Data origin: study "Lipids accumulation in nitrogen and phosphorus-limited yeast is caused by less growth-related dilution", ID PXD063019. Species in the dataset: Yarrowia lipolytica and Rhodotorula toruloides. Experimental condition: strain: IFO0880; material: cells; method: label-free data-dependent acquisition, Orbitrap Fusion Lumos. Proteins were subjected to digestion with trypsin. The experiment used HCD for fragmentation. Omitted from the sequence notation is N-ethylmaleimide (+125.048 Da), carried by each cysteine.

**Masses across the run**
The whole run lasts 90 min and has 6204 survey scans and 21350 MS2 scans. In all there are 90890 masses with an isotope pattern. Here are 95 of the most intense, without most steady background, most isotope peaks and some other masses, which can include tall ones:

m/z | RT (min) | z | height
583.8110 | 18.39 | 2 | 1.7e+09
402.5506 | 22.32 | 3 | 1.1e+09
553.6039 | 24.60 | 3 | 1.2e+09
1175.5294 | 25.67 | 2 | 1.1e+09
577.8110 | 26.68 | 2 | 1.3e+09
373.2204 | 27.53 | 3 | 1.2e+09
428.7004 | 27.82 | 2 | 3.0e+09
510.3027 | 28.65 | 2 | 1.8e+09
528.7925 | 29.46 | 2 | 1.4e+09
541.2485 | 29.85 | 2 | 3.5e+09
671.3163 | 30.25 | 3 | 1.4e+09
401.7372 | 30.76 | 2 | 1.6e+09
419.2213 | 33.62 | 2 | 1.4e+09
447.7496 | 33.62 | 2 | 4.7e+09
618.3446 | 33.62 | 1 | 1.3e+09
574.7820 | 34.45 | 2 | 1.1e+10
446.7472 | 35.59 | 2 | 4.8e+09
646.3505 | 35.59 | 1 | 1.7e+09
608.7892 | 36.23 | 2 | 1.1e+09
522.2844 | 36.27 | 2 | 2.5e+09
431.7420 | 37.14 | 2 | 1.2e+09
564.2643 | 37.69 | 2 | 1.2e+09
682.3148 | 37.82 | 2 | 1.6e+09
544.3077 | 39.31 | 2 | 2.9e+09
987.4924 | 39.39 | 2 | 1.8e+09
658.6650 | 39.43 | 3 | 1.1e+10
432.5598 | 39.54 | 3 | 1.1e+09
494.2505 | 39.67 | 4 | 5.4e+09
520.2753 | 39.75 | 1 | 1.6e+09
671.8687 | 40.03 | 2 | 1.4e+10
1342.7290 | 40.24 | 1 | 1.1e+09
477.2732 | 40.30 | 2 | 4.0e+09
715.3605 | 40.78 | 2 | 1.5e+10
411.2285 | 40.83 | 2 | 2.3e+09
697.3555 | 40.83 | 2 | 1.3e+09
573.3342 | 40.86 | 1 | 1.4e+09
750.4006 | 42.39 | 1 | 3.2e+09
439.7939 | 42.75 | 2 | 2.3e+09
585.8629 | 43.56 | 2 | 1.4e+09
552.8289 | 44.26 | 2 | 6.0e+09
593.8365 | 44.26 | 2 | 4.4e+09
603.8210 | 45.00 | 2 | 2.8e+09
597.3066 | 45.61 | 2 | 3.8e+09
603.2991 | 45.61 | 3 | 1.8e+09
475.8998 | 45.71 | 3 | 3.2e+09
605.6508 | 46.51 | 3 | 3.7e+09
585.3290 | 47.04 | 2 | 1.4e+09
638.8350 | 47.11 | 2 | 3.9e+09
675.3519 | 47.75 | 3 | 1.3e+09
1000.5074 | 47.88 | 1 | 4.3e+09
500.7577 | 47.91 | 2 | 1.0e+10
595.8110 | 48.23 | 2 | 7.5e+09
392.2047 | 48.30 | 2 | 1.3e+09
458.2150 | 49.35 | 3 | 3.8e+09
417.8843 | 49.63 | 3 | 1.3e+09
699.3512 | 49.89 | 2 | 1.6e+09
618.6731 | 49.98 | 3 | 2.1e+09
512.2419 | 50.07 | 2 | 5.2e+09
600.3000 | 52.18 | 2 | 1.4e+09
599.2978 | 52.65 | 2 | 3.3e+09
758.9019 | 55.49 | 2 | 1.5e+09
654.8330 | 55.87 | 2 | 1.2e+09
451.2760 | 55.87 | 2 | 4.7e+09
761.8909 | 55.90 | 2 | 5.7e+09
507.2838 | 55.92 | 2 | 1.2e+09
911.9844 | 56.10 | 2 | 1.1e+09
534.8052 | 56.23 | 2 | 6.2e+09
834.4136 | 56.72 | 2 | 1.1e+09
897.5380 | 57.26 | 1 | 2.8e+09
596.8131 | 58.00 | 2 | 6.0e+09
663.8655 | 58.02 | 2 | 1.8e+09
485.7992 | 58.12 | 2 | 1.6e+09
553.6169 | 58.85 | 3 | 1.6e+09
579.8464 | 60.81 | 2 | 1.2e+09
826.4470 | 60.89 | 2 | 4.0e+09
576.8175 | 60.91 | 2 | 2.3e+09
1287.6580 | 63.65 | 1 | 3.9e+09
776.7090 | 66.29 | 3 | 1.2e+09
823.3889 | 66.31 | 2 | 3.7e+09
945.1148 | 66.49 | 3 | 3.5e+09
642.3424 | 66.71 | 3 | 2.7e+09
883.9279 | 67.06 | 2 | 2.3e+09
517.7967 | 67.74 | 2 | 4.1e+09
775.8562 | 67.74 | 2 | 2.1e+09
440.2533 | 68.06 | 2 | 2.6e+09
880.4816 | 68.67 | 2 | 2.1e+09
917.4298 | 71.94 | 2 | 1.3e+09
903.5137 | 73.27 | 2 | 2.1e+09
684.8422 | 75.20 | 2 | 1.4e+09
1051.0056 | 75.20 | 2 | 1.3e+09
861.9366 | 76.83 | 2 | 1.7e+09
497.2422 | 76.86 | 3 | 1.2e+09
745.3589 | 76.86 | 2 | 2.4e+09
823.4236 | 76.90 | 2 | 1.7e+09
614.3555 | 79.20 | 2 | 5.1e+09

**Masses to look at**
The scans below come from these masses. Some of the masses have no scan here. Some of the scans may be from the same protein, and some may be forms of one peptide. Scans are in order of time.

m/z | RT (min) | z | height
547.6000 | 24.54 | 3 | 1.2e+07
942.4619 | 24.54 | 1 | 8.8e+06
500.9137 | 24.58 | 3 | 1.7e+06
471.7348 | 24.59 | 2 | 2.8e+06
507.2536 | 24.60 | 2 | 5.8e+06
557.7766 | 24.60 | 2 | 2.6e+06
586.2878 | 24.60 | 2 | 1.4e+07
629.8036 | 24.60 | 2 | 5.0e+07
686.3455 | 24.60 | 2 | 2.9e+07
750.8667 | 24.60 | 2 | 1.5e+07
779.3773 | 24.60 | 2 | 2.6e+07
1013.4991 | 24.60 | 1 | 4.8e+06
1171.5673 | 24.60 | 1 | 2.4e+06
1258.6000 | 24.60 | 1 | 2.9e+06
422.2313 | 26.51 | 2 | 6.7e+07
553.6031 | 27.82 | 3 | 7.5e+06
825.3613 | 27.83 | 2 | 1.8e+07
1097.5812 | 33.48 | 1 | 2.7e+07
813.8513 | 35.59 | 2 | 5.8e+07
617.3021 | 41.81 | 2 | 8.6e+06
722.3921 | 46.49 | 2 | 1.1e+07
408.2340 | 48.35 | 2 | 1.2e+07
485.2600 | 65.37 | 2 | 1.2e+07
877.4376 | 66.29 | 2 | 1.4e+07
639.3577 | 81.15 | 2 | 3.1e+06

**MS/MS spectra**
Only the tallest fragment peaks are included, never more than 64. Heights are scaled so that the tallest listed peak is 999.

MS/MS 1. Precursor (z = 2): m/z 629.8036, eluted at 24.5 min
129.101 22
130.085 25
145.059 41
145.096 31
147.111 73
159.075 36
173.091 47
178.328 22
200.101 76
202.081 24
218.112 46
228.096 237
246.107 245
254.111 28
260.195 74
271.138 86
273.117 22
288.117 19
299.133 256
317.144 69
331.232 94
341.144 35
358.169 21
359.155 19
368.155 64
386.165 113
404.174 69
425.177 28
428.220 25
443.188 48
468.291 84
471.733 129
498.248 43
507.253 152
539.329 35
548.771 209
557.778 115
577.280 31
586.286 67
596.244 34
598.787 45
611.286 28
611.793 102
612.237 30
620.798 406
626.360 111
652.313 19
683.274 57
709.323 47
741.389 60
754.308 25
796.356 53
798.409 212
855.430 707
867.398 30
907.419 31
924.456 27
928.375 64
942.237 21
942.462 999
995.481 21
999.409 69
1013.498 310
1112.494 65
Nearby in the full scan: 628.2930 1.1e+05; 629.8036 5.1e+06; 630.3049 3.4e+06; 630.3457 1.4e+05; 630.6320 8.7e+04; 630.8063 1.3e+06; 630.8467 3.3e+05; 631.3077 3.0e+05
Ions assigned:
129.10: y1-H2O
130.09: y1-NH3
145.06: b2
145.10: int. TA-CO
147.11: y1
159.08: int. GT
173.09: int. TA
202.08: int. SGG
218.11: a3
228.10: b3-H2O
246.11: b3
260.20: y2
273.12: int. ASGG
299.13: b4-H2O
317.14: b4
331.23: y3
386.17: b5-H2O
404.17: b5
428.22: y9²⁺
443.19: b6-H2O
468.29: y4
471.73: y10²⁺
498.25: y11-H2O²⁺
507.25: y11²⁺
539.33: y5
548.77: y12-H2O²⁺
557.78: y12²⁺
577.28: y13-H2O²⁺
586.29: y13²⁺
620.80: precursor-H2O²⁺
626.36: y6
741.39: y7
798.41: y8
855.43: y9
924.46: y10-H2O
928.38: b11
942.46: y10
995.48: y11-H2O
999.41: b12
1013.50: y11
1112.49: b13
Suggested sequence: SGTASGGDSAHALK
Probability: 99%
Source protein: Glucose-6-phosphate 1-dehydrogenase (FGENESH: predicted gene_11.271, A0A0K3CJR2)

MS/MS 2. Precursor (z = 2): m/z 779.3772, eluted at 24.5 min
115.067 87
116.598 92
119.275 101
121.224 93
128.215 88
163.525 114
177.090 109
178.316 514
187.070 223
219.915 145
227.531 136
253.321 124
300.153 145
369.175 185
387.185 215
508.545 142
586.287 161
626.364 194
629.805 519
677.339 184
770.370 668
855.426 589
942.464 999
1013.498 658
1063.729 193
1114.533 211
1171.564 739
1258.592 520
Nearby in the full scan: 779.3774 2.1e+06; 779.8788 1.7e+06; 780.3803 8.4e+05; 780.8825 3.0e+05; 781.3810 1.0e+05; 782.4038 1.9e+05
Compared with scan 1, this peptide measures about 299.15 Da heavier. The two peak together, so the shorter may have broken off the longer in the ion source. The peaks in common include that scan's y6, y9, y10, y11 and y13²⁺.
Ions assigned:
187.07: b2
300.15: b3
369.18: b4-H2O
387.19: b4
586.29: y13²⁺
626.36: y6
629.81: y14²⁺
677.34: y15-H2O²⁺
770.37: precursor-H2O²⁺
855.43: y9
942.46: y10
1013.50: y11
1114.53: y12
1171.56: y13
1258.59: y14
Suggested sequence: GEISGTASGGDSAHALK
Probability: 99%
Source protein: Glucose-6-phosphate 1-dehydrogenase (FGENESH: predicted gene_11.271, A0A0K3CJR2)

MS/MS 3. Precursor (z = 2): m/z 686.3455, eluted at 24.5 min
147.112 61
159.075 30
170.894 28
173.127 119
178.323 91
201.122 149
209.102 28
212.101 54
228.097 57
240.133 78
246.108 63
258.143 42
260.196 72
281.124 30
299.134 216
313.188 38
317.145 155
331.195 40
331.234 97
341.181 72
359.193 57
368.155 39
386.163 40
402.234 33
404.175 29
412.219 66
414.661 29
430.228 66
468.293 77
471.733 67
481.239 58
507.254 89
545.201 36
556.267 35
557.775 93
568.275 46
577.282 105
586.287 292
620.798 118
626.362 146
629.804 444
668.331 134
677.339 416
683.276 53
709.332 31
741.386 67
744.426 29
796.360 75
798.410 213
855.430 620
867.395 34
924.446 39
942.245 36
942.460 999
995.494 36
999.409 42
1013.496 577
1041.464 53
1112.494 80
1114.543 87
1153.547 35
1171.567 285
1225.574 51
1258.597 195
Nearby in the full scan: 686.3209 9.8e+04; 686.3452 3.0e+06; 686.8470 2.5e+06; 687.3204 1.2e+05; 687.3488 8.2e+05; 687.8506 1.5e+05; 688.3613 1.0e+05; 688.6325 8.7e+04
Against scan 1, the neutral mass is about 113.08 Da heavier. The two peak together, so the shorter may have broken off the longer in the ion source. Recurring here: scan 1's y8, y9, y10, y10²⁺, y11, y11²⁺, y12²⁺ and y13²⁺. Shifted by that mass: scan 1's b2 to 258.14 (b3 here), b3 to 359.19 (b4 here), b4 to 430.23 (b5 here), b11 to 1041.46 (b12 here), b12 to 1112.49 (b13 here).
Ions assigned:
147.11: y1
159.08: int. GT
173.13: a2
201.12: b2
209.10: int. AH
228.10: int. SGT-H2O
240.13: b3-H2O
246.11: int. SGT
258.14: b3
260.20: y2
317.15: int. SGTA
331.20: a4
331.23: y3
341.18: b4-H2O
359.19: b4
402.23: a5
412.22: b5-H2O
430.23: b5
468.29: y4
471.73: y10²⁺
507.25: y11²⁺
556.27: b7-H2O
557.78: y12²⁺
577.28: y13-H2O²⁺
586.29: y13²⁺
620.80: y14-H2O²⁺
626.36: y6
629.80: y14²⁺
677.34: precursor-H2O²⁺
741.39: y7
798.41: y8
855.43: y9
924.45: y10-H2O
942.46: y10
995.49: y11-H2O
1013.50: y11
1041.46: b12
1112.49: b13
1114.54: y12
1153.55: y13-H2O
1171.57: y13
1225.57: b14
1258.60: y14
Suggested sequence: ISGTASGGDSAHALK
Probability: 99%
Source protein: Glucose-6-phosphate 1-dehydrogenase (FGENESH: predicted gene_11.271, A0A0K3CJR2)

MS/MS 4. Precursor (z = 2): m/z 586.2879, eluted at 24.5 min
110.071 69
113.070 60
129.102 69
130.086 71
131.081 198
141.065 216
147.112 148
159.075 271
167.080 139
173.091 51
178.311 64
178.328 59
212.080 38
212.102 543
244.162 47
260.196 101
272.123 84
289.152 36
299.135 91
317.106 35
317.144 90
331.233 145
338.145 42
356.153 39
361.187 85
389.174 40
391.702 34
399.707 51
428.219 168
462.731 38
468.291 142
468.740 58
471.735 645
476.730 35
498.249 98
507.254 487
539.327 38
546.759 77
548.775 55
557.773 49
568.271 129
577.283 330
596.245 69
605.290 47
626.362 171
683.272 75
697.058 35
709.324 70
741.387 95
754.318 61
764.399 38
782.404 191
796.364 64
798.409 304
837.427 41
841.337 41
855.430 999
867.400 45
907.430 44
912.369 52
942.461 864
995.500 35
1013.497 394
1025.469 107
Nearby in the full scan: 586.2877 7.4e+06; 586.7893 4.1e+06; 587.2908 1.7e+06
Against scan 1, this peptide measures about 87.03 Da lighter. The two peak together, so the shorter may have broken off the longer in the ion source. The peaks in common include that scan's y8, y9, y9²⁺, y10, y10²⁺, y11, y11²⁺ and y12²⁺. Shifted by that mass: that scan's b3 to 159.08 (b2 here), b5 to 317.14 (b4 here), b11 to 841.34 (b10 here), b12 to 912.37 (b11 here), b13 to 1025.47 (b12 here).
Ions assigned:
110.07: immonium H
129.10: y1-H2O
130.09: y1-NH3
131.08: a2
141.07: b2-H2O
147.11: y1
159.08: b2
173.09: int. TA
212.10: b3-H2O
260.20: y2
289.15: a4
299.14: b4-H2O
317.11: int. SGGD
317.14: b4
331.23: y3
356.15: b5-H2O
399.71: y8²⁺
428.22: y9²⁺
462.73: y10-H2O²⁺
468.29: y4
471.74: y10²⁺
498.25: y11-H2O²⁺
507.25: y11²⁺
539.33: y5
548.78: y12-H2O²⁺
557.77: y12²⁺
577.28: precursor-H2O²⁺
626.36: y6
741.39: y7
798.41: y8
837.43: y9-H2O
841.34: b10
855.43: y9
912.37: b11
942.46: y10
1013.50: y11
1025.47: b12
Suggested sequence: GTASGGDSAHALK
Probability: 99%
Source protein: Glucose-6-phosphate 1-dehydrogenase (FGENESH: predicted gene_11.271, A0A0K3CJR2)

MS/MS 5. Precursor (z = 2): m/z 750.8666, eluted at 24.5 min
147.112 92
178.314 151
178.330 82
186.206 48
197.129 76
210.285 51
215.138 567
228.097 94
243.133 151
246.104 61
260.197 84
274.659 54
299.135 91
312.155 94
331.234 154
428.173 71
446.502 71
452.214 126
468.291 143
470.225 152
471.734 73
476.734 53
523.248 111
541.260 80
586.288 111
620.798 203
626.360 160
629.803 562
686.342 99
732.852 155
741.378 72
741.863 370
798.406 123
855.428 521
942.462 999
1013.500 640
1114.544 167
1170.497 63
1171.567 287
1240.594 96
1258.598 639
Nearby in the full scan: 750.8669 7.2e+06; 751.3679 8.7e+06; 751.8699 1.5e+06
Relative to scan 2, this peptide measures about 57.02 Da lighter. The two peak together, so the shorter may have broken off the longer in the ion source. The peaks in common include scan 2's y9, y10, y11, y12, y13, y13²⁺, y14 and y14²⁺. Shifted by that mass: scan 2's b3 to 243.13 (b2 here).
Ions assigned:
147.11: y1
215.14: a2
243.13: b2
260.20: y2
312.16: b3-H2O
331.23: y3
468.29: y4
470.23: b5-H2O
471.73: y10²⁺
541.26: b6-H2O
586.29: y13²⁺
620.80: y14-H2O²⁺
626.36: y6
629.80: y14²⁺
686.34: y15²⁺
741.86: precursor-H2O²⁺
798.41: y8
855.43: y9
942.46: y10
1013.50: y11
1114.54: y12
1170.50: b13
1171.57: y13
1240.59: y14-H2O
1258.60: y14
Suggested sequence: EISGTASGGDSAHALK
Probability: 99%
Source protein: Glucose-6-phosphate 1-dehydrogenase (FGENESH: predicted gene_11.271, A0A0K3CJR2)

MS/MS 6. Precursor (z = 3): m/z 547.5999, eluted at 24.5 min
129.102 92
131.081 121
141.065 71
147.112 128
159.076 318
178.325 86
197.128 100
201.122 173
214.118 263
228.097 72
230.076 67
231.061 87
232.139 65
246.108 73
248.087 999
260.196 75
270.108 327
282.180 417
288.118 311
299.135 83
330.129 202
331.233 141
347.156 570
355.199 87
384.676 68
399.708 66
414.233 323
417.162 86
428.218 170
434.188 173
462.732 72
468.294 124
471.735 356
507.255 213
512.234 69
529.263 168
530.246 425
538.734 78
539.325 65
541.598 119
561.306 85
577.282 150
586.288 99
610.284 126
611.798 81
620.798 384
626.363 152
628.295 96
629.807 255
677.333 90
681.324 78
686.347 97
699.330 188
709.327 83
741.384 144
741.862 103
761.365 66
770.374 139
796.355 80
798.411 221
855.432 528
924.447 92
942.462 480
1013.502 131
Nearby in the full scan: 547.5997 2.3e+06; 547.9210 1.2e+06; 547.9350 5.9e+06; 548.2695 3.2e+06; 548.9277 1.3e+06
Against scan 2, this peptide measures about 83.04 Da heavier. The peaks in common include that scan's y6, y9, y10 and y11.
Ions assigned:
129.10: y1-H2O
131.08: a2
141.07: b2-H2O
147.11: y1
159.08: b2
201.12: int. IS
228.10: int. SGT[Dehydrated]
230.08: int. GGD
260.20: y2
270.11: b3-H2O
288.12: b3
299.14: int. SGT[Dehydrated]A
331.23: y3
399.71: y8²⁺
428.22: y9²⁺
462.73: y10-H2O²⁺
468.29: y4
471.74: y10²⁺
507.26: y11²⁺
539.33: y5
541.60: precursor-H2O³⁺
577.28: y13²⁺
610.28: b7-H2O
611.80: y14-H2O²⁺
620.80: y14²⁺
626.36: y6
628.30: b7
677.33: y15²⁺
681.32: b8-H2O
699.33: b8
741.38: y7
741.86: y16²⁺
761.37: y17-H2O²⁺
770.37: y17²⁺
798.41: y8
855.43: y9
924.45: y10-H2O
942.46: y10
1013.50: y11
Suggested sequence: TGEISGT[Dehydrated]ASGGDSAHALK
Probability: 55%
Alternative assignments: TGEIS[Dehydrated]GTASGGDSAHALK, probability 30%
Same sequence; the site is what is uncertain.
Source protein: Glucose-6-phosphate 1-dehydrogenase (FGENESH: predicted gene_11.271, A0A0K3CJR2)

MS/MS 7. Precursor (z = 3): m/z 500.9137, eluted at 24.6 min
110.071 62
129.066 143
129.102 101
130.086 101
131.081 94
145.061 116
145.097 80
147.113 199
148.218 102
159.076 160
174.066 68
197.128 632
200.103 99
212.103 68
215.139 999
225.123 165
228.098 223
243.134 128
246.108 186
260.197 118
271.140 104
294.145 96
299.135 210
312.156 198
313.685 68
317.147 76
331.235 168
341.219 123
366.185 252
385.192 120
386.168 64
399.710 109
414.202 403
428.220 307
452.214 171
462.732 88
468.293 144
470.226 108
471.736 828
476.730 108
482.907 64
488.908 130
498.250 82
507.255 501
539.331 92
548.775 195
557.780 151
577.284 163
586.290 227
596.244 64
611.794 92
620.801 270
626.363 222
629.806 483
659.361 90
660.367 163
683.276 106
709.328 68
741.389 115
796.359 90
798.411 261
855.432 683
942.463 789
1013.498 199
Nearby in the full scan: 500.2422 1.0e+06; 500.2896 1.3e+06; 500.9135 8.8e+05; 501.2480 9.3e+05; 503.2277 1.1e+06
The same neutral mass as scan 5, at another charge and at about the same time. The peaks in common include that scan's y6, y8, y9, y10, y10²⁺, y11, y13²⁺ and y14²⁺.
Ions assigned:
110.07: immonium H
129.10: y1-H2O
130.09: y1-NH3
131.08: int. GT-CO
145.06: int. SG
147.11: y1
159.08: int. GT
215.14: a2
225.12: b2-H2O
228.10: int. SGT-H2O
243.13: b2
246.11: int. SGT
260.20: y2
312.16: b3-H2O
313.69: y6²⁺
317.15: int. SGTA
331.24: y3
399.71: y8²⁺
428.22: y9²⁺
462.73: y10-H2O²⁺
468.29: y4
470.23: b5-H2O
471.74: y10²⁺
498.25: y11-H2O²⁺
507.26: y11²⁺
539.33: y5
548.78: y12-H2O²⁺
557.78: y12²⁺
577.28: y13-H2O²⁺
586.29: y13²⁺
620.80: y14-H2O²⁺
626.36: y6
629.81: y14²⁺
741.39: y7
798.41: y8
855.43: y9
942.46: y10
1013.50: y11
Suggested sequence: EISGTASGGDSAHALK
Probability: 99%
Source protein: Glucose-6-phosphate 1-dehydrogenase (FGENESH: predicted gene_11.271, A0A0K3CJR2)

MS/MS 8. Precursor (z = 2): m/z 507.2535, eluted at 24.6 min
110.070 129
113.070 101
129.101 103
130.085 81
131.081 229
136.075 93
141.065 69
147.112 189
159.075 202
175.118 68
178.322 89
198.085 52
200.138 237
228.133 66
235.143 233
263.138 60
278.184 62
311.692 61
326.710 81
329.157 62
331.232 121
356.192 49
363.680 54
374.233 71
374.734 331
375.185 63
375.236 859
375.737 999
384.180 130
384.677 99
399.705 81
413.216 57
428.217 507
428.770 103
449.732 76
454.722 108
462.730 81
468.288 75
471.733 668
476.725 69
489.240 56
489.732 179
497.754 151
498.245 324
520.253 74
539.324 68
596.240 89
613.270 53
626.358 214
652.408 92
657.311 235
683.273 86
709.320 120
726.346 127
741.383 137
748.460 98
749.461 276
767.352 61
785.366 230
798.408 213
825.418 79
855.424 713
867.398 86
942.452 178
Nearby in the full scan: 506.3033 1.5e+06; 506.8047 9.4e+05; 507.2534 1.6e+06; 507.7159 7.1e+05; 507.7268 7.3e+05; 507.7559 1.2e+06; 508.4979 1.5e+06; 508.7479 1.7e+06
Compared with scan 4, the neutral mass is about 158.07 Da lighter. The two peak together, so the shorter may have broken off the longer in the ion source. Recurring here: that scan's y6, y7, y8, y8²⁺, y9, y9²⁺, y10 and y10²⁺. Shifted by that mass: that scan's b4 to 159.08 (b2 here), b10 to 683.27 (b8 here), b12 to 867.40 (b10 here).
Ions assigned:
110.07: immonium H
129.10: y1-H2O
130.09: y1-NH3
131.08: a2
141.07: b2-H2O
147.11: y1
159.08: b2
198.09: b3-H2O
331.23: y3
399.71: y8²⁺
428.22: y9²⁺
462.73: y10-H2O²⁺
468.29: y4
471.73: y10²⁺
498.25: precursor-H2O²⁺
539.32: y5
626.36: y6
683.27: b8
741.38: y7
798.41: y8
855.42: y9
867.40: b10
942.45: y10
Suggested sequence: ASGGDSAHALK
Probability: 99%
Source protein: Glucose-6-phosphate 1-dehydrogenase (FGENESH: predicted gene_11.271, A0A0K3CJR2)

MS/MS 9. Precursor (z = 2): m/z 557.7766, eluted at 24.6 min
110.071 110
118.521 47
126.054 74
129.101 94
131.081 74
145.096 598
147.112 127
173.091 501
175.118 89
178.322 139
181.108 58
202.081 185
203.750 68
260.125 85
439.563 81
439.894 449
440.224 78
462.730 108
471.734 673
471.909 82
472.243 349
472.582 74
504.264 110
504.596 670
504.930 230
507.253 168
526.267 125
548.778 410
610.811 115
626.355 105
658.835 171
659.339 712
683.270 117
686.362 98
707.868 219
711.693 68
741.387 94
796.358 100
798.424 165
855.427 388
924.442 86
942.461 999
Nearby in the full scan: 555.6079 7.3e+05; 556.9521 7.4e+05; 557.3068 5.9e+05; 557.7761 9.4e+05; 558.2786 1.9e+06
Compared with scan 4, this peptide measures about 57.02 Da lighter. The two peak together, so the shorter may have broken off the longer in the ion source. Shared peaks include that scan's y1, y6, y7, y8, y9, y10, y10²⁺ and y11²⁺. Moved by the same mass: scan 4's b4 to 260.13 (b3 here).
Ions assigned:
110.07: immonium H
129.10: y1-H2O
145.10: a2
147.11: y1
173.09: b2
202.08: int. SGG
260.13: b3
462.73: y10-H2O²⁺
471.73: y10²⁺
507.25: y11²⁺
548.78: precursor-H2O²⁺
626.36: y6
741.39: y7
798.42: y8
855.43: y9
924.44: y10-H2O
942.46: y10
Suggested sequence: TASGGDSAHALK
Probability: 99%
Source protein: Glucose-6-phosphate 1-dehydrogenase (FGENESH: predicted gene_11.271, A0A0K3CJR2)

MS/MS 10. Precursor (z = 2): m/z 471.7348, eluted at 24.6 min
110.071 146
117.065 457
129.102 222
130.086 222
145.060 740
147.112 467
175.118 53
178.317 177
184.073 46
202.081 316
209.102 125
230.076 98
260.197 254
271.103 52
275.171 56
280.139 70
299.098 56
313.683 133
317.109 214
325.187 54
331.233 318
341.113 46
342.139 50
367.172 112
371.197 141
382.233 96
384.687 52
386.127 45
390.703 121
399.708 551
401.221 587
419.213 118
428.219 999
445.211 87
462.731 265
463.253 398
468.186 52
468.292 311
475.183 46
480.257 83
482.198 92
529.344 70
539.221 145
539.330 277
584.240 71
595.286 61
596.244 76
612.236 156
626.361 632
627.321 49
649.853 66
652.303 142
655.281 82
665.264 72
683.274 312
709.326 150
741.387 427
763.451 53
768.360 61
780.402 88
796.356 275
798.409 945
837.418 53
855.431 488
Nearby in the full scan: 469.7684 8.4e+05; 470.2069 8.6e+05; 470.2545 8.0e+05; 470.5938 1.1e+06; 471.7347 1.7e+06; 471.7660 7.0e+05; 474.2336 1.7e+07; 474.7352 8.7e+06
Compared with scan 8, the neutral mass is about 71.04 Da lighter. The two peak together, so the shorter may have broken off the longer in the ion source. Shared peaks include that scan's y4, y5, y6, y7, y8, y8²⁺, y9 and y9²⁺. Moved by the same mass: that scan's b8 to 612.24 (b7 here), b10 to 796.36 (b9 here).
Ions assigned:
110.07: immonium H
117.07: a2
129.10: y1-H2O
130.09: y1-NH3
145.06: b2
147.11: y1
184.07: b3-H2O
202.08: b3
209.10: int. AH
230.08: int. GGD
260.20: y2
280.14: int. AHA
299.10: b4-H2O
313.68: y6²⁺
317.11: b4
331.23: y3
342.14: b8²⁺
367.17: int. SAHA
371.20: y7²⁺
386.13: b5-H2O
390.70: y8-H2O²⁺
399.71: y8²⁺
419.21: y9-H2O²⁺
428.22: y9²⁺
462.73: precursor-H2O²⁺
468.29: y4
539.33: y5
584.24: a7
612.24: b7
626.36: y6
655.28: a8
665.26: b8-H2O
683.27: b8
741.39: y7
768.36: a9
780.40: y8-H2O
796.36: b9
798.41: y8
837.42: y9-H2O
855.43: y9
Suggested sequence: SGGDSAHALK
Probability: 99%
Source protein: Glucose-6-phosphate 1-dehydrogenase (FGENESH: predicted gene_11.271, A0A0K3CJR2)

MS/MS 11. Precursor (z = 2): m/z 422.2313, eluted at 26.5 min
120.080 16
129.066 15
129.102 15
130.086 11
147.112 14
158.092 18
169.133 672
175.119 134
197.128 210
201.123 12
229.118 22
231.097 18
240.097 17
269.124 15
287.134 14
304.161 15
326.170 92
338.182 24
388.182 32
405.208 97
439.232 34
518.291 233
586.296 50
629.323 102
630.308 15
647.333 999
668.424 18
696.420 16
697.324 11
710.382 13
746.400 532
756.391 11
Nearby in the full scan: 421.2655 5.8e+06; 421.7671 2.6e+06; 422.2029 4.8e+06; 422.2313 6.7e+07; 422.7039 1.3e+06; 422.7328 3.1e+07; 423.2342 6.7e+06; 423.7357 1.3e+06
Ions assigned: no ion series assigned
Suggested sequence: no peptide assigned

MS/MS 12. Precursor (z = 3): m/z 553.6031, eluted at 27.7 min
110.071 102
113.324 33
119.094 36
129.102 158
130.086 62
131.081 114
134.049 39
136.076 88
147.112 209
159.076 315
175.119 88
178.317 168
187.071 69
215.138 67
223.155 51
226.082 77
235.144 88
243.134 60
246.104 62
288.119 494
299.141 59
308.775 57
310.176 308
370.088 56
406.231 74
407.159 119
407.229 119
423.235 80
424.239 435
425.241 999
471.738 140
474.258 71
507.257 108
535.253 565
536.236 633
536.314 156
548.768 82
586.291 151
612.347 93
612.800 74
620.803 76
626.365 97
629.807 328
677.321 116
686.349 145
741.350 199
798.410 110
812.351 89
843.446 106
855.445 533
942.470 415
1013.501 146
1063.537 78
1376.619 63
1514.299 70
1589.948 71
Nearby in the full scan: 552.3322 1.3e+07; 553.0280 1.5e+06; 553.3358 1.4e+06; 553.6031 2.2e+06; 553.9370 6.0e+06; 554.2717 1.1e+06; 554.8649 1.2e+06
Relative to scan 2, the neutral mass is about 101.05 Da heavier. Recurring here: that scan's y6, y9, y10, y11, y13²⁺ and y14²⁺. Moved by the same mass: that scan's b2 to 288.12 (b3 here).
Ions assigned:
110.07: immonium H
129.10: y1-H2O
130.09: y1-NH3
131.08: a2
147.11: y1
159.08: b2
288.12: b3
471.74: y10²⁺
507.26: y11²⁺
548.77: y12-H2O²⁺
586.29: y13²⁺
620.80: y14-H2O²⁺
626.37: y6
629.81: y14²⁺
686.35: y15²⁺
798.41: y8
855.45: y9
942.47: y10
1013.50: y11
Suggested sequence: TGEISGTASGGDSAHALK
Probability: 99%
Source protein: Glucose-6-phosphate 1-dehydrogenase (FGENESH: predicted gene_11.271, A0A0K3CJR2)

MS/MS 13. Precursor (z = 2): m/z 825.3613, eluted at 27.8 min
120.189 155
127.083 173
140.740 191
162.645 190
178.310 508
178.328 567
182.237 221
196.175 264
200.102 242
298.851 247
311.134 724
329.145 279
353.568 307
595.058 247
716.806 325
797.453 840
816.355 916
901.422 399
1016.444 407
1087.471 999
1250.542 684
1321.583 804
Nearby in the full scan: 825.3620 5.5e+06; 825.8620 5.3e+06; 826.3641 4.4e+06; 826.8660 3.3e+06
Ions assigned: no ion series assigned
Suggested sequence: no confident match

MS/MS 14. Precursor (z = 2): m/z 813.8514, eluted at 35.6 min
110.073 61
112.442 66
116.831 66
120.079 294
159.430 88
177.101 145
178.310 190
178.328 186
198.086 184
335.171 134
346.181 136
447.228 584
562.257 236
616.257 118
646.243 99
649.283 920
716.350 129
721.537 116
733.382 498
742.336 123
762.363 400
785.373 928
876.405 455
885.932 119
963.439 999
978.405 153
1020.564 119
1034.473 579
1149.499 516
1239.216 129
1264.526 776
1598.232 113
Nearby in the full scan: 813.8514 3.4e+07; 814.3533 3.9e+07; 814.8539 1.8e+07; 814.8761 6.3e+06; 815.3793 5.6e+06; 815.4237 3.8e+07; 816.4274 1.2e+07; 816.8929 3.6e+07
Ions assigned:
120.08: immonium F
198.09: b3-H2O
346.18: y3
447.23: y4
562.26: y5
646.24: b7-H2O
649.28: y6
762.36: y7
876.41: y8
963.44: y9
978.41: b10
1034.47: y10
1149.50: y11
1264.53: y12
Suggested sequence: ASGFDDASNISDTGNR
Probability: 99%
Source protein: Uncharacterized protein (FGENESH: predicted gene_1.258, A0A0K3C6X4)

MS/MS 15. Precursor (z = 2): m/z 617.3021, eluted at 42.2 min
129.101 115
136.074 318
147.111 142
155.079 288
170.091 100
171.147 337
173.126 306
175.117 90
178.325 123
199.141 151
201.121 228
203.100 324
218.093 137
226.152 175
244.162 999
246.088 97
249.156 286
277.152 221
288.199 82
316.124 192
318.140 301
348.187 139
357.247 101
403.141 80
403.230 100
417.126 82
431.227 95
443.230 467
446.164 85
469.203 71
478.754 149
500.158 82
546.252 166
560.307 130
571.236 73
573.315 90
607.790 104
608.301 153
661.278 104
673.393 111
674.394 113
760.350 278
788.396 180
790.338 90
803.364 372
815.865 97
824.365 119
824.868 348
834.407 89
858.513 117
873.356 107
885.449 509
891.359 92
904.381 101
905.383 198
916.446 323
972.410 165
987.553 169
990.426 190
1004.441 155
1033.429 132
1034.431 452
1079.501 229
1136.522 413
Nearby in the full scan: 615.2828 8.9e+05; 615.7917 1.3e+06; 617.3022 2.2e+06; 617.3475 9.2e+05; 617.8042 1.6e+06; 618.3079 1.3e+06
Ions assigned:
129.10: y1-H2O
136.07: immonium Y
147.11: y1
155.08: b2
226.15: y2-H2O
244.16: y2
318.14: b3
546.25: b5
573.32: y5
661.28: b6
803.36: y7
873.36: b8-H2O
891.36: b8
916.45: y8
972.41: b9-H2O
990.43: b9
1079.50: y9
1136.52: y10
Suggested sequence: PGYLDDETVPK
Probability: 99%
Source protein: Glucose-6-phosphate 1-dehydrogenase (FGENESH: predicted gene_11.271, A0A0K3CJR2)

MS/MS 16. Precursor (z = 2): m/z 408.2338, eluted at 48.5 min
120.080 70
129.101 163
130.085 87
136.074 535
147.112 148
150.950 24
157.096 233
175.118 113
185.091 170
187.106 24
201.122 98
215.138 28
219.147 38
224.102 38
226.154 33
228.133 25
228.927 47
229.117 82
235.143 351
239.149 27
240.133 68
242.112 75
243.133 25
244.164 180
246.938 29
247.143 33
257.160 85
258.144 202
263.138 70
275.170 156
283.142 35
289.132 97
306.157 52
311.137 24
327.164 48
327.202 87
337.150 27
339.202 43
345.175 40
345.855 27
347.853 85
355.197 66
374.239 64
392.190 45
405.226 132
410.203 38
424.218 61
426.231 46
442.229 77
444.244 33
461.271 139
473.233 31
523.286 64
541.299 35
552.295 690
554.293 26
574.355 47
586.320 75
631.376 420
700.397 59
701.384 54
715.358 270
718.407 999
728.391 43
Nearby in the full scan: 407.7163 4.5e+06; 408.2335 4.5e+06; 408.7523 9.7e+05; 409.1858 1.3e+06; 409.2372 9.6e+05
Ions assigned:
129.10: y1-H2O
130.09: y1-NH3
147.11: y1
157.10: a2
185.09: b2
187.11: int. SV
201.12: int. LS
224.10: b3-H2O
228.13: int. VQ
242.11: b3
257.16: y2-H2O
258.14: y2-NH3
275.17: y2
327.20: a4
345.18: int. SGLS
355.20: b4
374.24: y3
424.22: b5-H2O
442.23: b5
444.24: y4-NH3
461.27: y4
523.29: b6-H2O
541.30: b6
574.36: y5
631.38: y6
700.40: y7-H2O
701.38: y7-NH3
718.41: y7
Suggested sequence: PSGLSVQK
Probability: 99%
Source protein: Aminomethyltransferase (FGENESH: predicted gene_3.132, A0A0K3CBB6)

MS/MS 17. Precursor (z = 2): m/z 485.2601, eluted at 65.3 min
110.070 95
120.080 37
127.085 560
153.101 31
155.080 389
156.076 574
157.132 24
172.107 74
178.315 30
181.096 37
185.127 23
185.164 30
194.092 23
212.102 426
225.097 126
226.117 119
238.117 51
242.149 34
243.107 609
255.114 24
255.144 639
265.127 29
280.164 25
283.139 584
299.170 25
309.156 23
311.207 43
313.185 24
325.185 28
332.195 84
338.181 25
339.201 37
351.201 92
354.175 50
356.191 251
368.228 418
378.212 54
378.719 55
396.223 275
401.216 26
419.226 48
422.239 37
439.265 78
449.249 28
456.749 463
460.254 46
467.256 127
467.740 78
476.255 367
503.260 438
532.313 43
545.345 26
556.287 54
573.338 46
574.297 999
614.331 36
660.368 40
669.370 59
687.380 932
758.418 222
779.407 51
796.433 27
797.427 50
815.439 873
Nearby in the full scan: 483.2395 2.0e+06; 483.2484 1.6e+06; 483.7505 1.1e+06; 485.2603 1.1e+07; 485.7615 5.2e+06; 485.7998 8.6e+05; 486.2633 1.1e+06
Ions assigned:
110.07: immonium H
120.08: immonium F
127.09: a2
155.08: b2
156.08: y1
157.13: int. AL-CO
185.13: int. AL
194.09: b3-H2O
212.10: b3
225.10: y2-H2O
226.12: int. PGA
242.15: int. GAL
243.11: y2
255.14: a4
265.13: b4-H2O
283.14: b4
313.19: int. GALA
332.20: int. LAF
338.18: y3-H2O
339.20: int. PGAL
356.19: y3
368.23: a5
378.21: b5-H2O
396.22: b5
419.23: int. AFLS
439.27: a6
449.25: b6-H2O
456.75: y9²⁺
467.26: b6
476.26: precursor-H2O²⁺
503.26: y4
556.29: y5-H2O
574.30: y5
614.33: b7
669.37: y6-H2O
687.38: y6
758.42: y7
796.43: b9-H2O
797.43: y8-H2O
815.44: y8
Suggested sequence: GPGALAFLSH
Probability: 99%
Source protein: Aminomethyltransferase (FGENESH: predicted gene_3.132, A0A0K3CBB6)

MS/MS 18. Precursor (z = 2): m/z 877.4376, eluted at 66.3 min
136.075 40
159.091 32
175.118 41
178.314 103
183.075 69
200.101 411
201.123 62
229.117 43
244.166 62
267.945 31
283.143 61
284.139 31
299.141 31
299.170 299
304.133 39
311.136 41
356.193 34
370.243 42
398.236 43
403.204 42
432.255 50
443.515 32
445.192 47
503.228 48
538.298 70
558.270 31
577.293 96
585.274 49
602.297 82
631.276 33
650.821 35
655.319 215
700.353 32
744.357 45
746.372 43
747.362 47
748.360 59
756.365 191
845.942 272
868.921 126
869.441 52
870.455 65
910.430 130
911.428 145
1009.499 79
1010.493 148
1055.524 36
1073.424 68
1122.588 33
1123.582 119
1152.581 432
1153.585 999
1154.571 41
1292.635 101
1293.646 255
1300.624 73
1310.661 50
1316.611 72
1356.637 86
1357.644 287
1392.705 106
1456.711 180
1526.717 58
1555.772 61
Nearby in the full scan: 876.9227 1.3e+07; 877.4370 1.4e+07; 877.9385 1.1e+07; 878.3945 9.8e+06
Ions assigned:
136.08: immonium Y
159.09: immonium W
175.12: y1
183.08: b2-NH3
200.10: b2
299.17: b3
304.13: int. VGM[Oxidation]
370.24: a4
398.24: b4
538.30: b6-CH4SO
558.27: y4
585.27: b6-NH3
602.30: b6
655.32: y5
756.37: y6
868.92: precursor-NH3²⁺
869.44: y7
1055.52: y8
1152.58: y9
1292.64: y11-CH4SO
1356.64: y11
Suggested sequence: AQVVGM[Oxidation]PWITPGYYR
Probability: 99%
Source protein: Aminomethyltransferase (FGENESH: predicted gene_3.132, A0A0K3CBB6)

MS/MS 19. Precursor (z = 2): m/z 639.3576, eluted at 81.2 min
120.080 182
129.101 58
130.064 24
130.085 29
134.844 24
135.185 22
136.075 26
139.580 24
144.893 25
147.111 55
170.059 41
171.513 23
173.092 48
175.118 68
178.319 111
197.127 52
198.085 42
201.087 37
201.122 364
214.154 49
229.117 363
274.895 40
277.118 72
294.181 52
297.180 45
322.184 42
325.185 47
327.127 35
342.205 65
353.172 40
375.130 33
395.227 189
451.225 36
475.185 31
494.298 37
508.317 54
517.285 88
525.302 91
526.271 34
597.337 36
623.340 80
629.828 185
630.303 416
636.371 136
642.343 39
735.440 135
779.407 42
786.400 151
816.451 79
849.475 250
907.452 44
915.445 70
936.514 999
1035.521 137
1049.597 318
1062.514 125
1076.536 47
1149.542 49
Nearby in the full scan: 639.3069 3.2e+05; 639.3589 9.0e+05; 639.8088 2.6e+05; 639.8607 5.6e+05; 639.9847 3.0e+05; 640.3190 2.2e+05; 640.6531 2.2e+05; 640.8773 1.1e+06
Ions assigned:
120.08: immonium F
129.10: y1-H2O
130.09: y1-NH3
147.11: y1
201.12: a2
229.12: b2
294.18: y2
342.21: b3
395.23: y3
508.32: y4
525.30: y9²⁺
636.37: y5
642.34: b6
735.44: y6
849.48: y7
936.51: y8
1049.60: y9
Suggested sequence: N[Deamidated]LISNVQITFK
Probability: 98%
Source protein: Glucose-6-phosphate 1-dehydrogenase (FGENESH: predicted gene_11.271, A0A0K3CJR2)

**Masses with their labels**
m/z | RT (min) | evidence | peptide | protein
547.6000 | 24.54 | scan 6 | TGEISGT[Dehydrated]ASGGDSAHALK (site uncertain) | Glucose-6-phosphate 1-dehydrogenase (A0A0K3CJR2)
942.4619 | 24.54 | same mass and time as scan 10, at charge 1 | SGGDSAHALK | Glucose-6-phosphate 1-dehydrogenase (A0A0K3CJR2)
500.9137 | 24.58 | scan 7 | EISGTASGGDSAHALK | Glucose-6-phosphate 1-dehydrogenase (A0A0K3CJR2)
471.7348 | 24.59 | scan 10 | SGGDSAHALK | Glucose-6-phosphate 1-dehydrogenase (A0A0K3CJR2)
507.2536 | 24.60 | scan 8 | ASGGDSAHALK | Glucose-6-phosphate 1-dehydrogenase (A0A0K3CJR2)
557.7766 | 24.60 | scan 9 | TASGGDSAHALK | Glucose-6-phosphate 1-dehydrogenase (A0A0K3CJR2)
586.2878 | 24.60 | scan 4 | GTASGGDSAHALK | Glucose-6-phosphate 1-dehydrogenase (A0A0K3CJR2)
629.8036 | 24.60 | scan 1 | SGTASGGDSAHALK | Glucose-6-phosphate 1-dehydrogenase (A0A0K3CJR2)
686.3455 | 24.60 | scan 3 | ISGTASGGDSAHALK | Glucose-6-phosphate 1-dehydrogenase (A0A0K3CJR2)
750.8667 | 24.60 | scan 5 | EISGTASGGDSAHALK | Glucose-6-phosphate 1-dehydrogenase (A0A0K3CJR2)
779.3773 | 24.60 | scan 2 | GEISGTASGGDSAHALK | Glucose-6-phosphate 1-dehydrogenase (A0A0K3CJR2)
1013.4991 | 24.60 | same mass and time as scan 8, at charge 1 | ASGGDSAHALK | Glucose-6-phosphate 1-dehydrogenase (A0A0K3CJR2)
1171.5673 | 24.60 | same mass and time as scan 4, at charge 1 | GTASGGDSAHALK | Glucose-6-phosphate 1-dehydrogenase (A0A0K3CJR2)
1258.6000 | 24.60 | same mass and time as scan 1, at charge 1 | SGTASGGDSAHALK | Glucose-6-phosphate 1-dehydrogenase (A0A0K3CJR2)
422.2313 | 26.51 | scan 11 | no label | -
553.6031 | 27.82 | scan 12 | TGEISGTASGGDSAHALK | Glucose-6-phosphate 1-dehydrogenase (A0A0K3CJR2)
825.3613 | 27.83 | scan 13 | no label | -
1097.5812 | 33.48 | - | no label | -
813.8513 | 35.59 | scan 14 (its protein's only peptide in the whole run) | ASGFDDASNISDTGNR | Uncharacterized protein (A0A0K3C6X4) (rests on one peptide)
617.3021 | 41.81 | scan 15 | PGYLDDETVPK | Glucose-6-phosphate 1-dehydrogenase (A0A0K3CJR2)
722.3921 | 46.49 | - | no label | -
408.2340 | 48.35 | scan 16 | PSGLSVQK | Aminomethyltransferase (A0A0K3CBB6)
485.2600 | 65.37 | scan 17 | GPGALAFLSH | Aminomethyltransferase (A0A0K3CBB6)
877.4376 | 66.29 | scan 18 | AQVVGM[Oxidation]PWITPGYYR | Aminomethyltransferase (A0A0K3CBB6)
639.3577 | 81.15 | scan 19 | N[Deamidated]LISNVQITFK | Glucose-6-phosphate 1-dehydrogenase (A0A0K3CJR2)

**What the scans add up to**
- Scans 1, 2, 3, 4, 5, 6, 7, 8, 9, 10, 12, 15 and 19: 11 peptides of Glucose-6-phosphate 1-dehydrogenase (FGENESH: predicted gene_11.271, A0A0K3CJR2). These scans cover residues 12-29, 234-244 and 321-331 of its 517 residues.
- Scans 16, 17 and 18: 3 peptides of Aminomethyltransferase (FGENESH: predicted gene_3.132, A0A0K3CBB6). These scans cover residues 96-105, 211-218 and 415-429 of its 431 residues.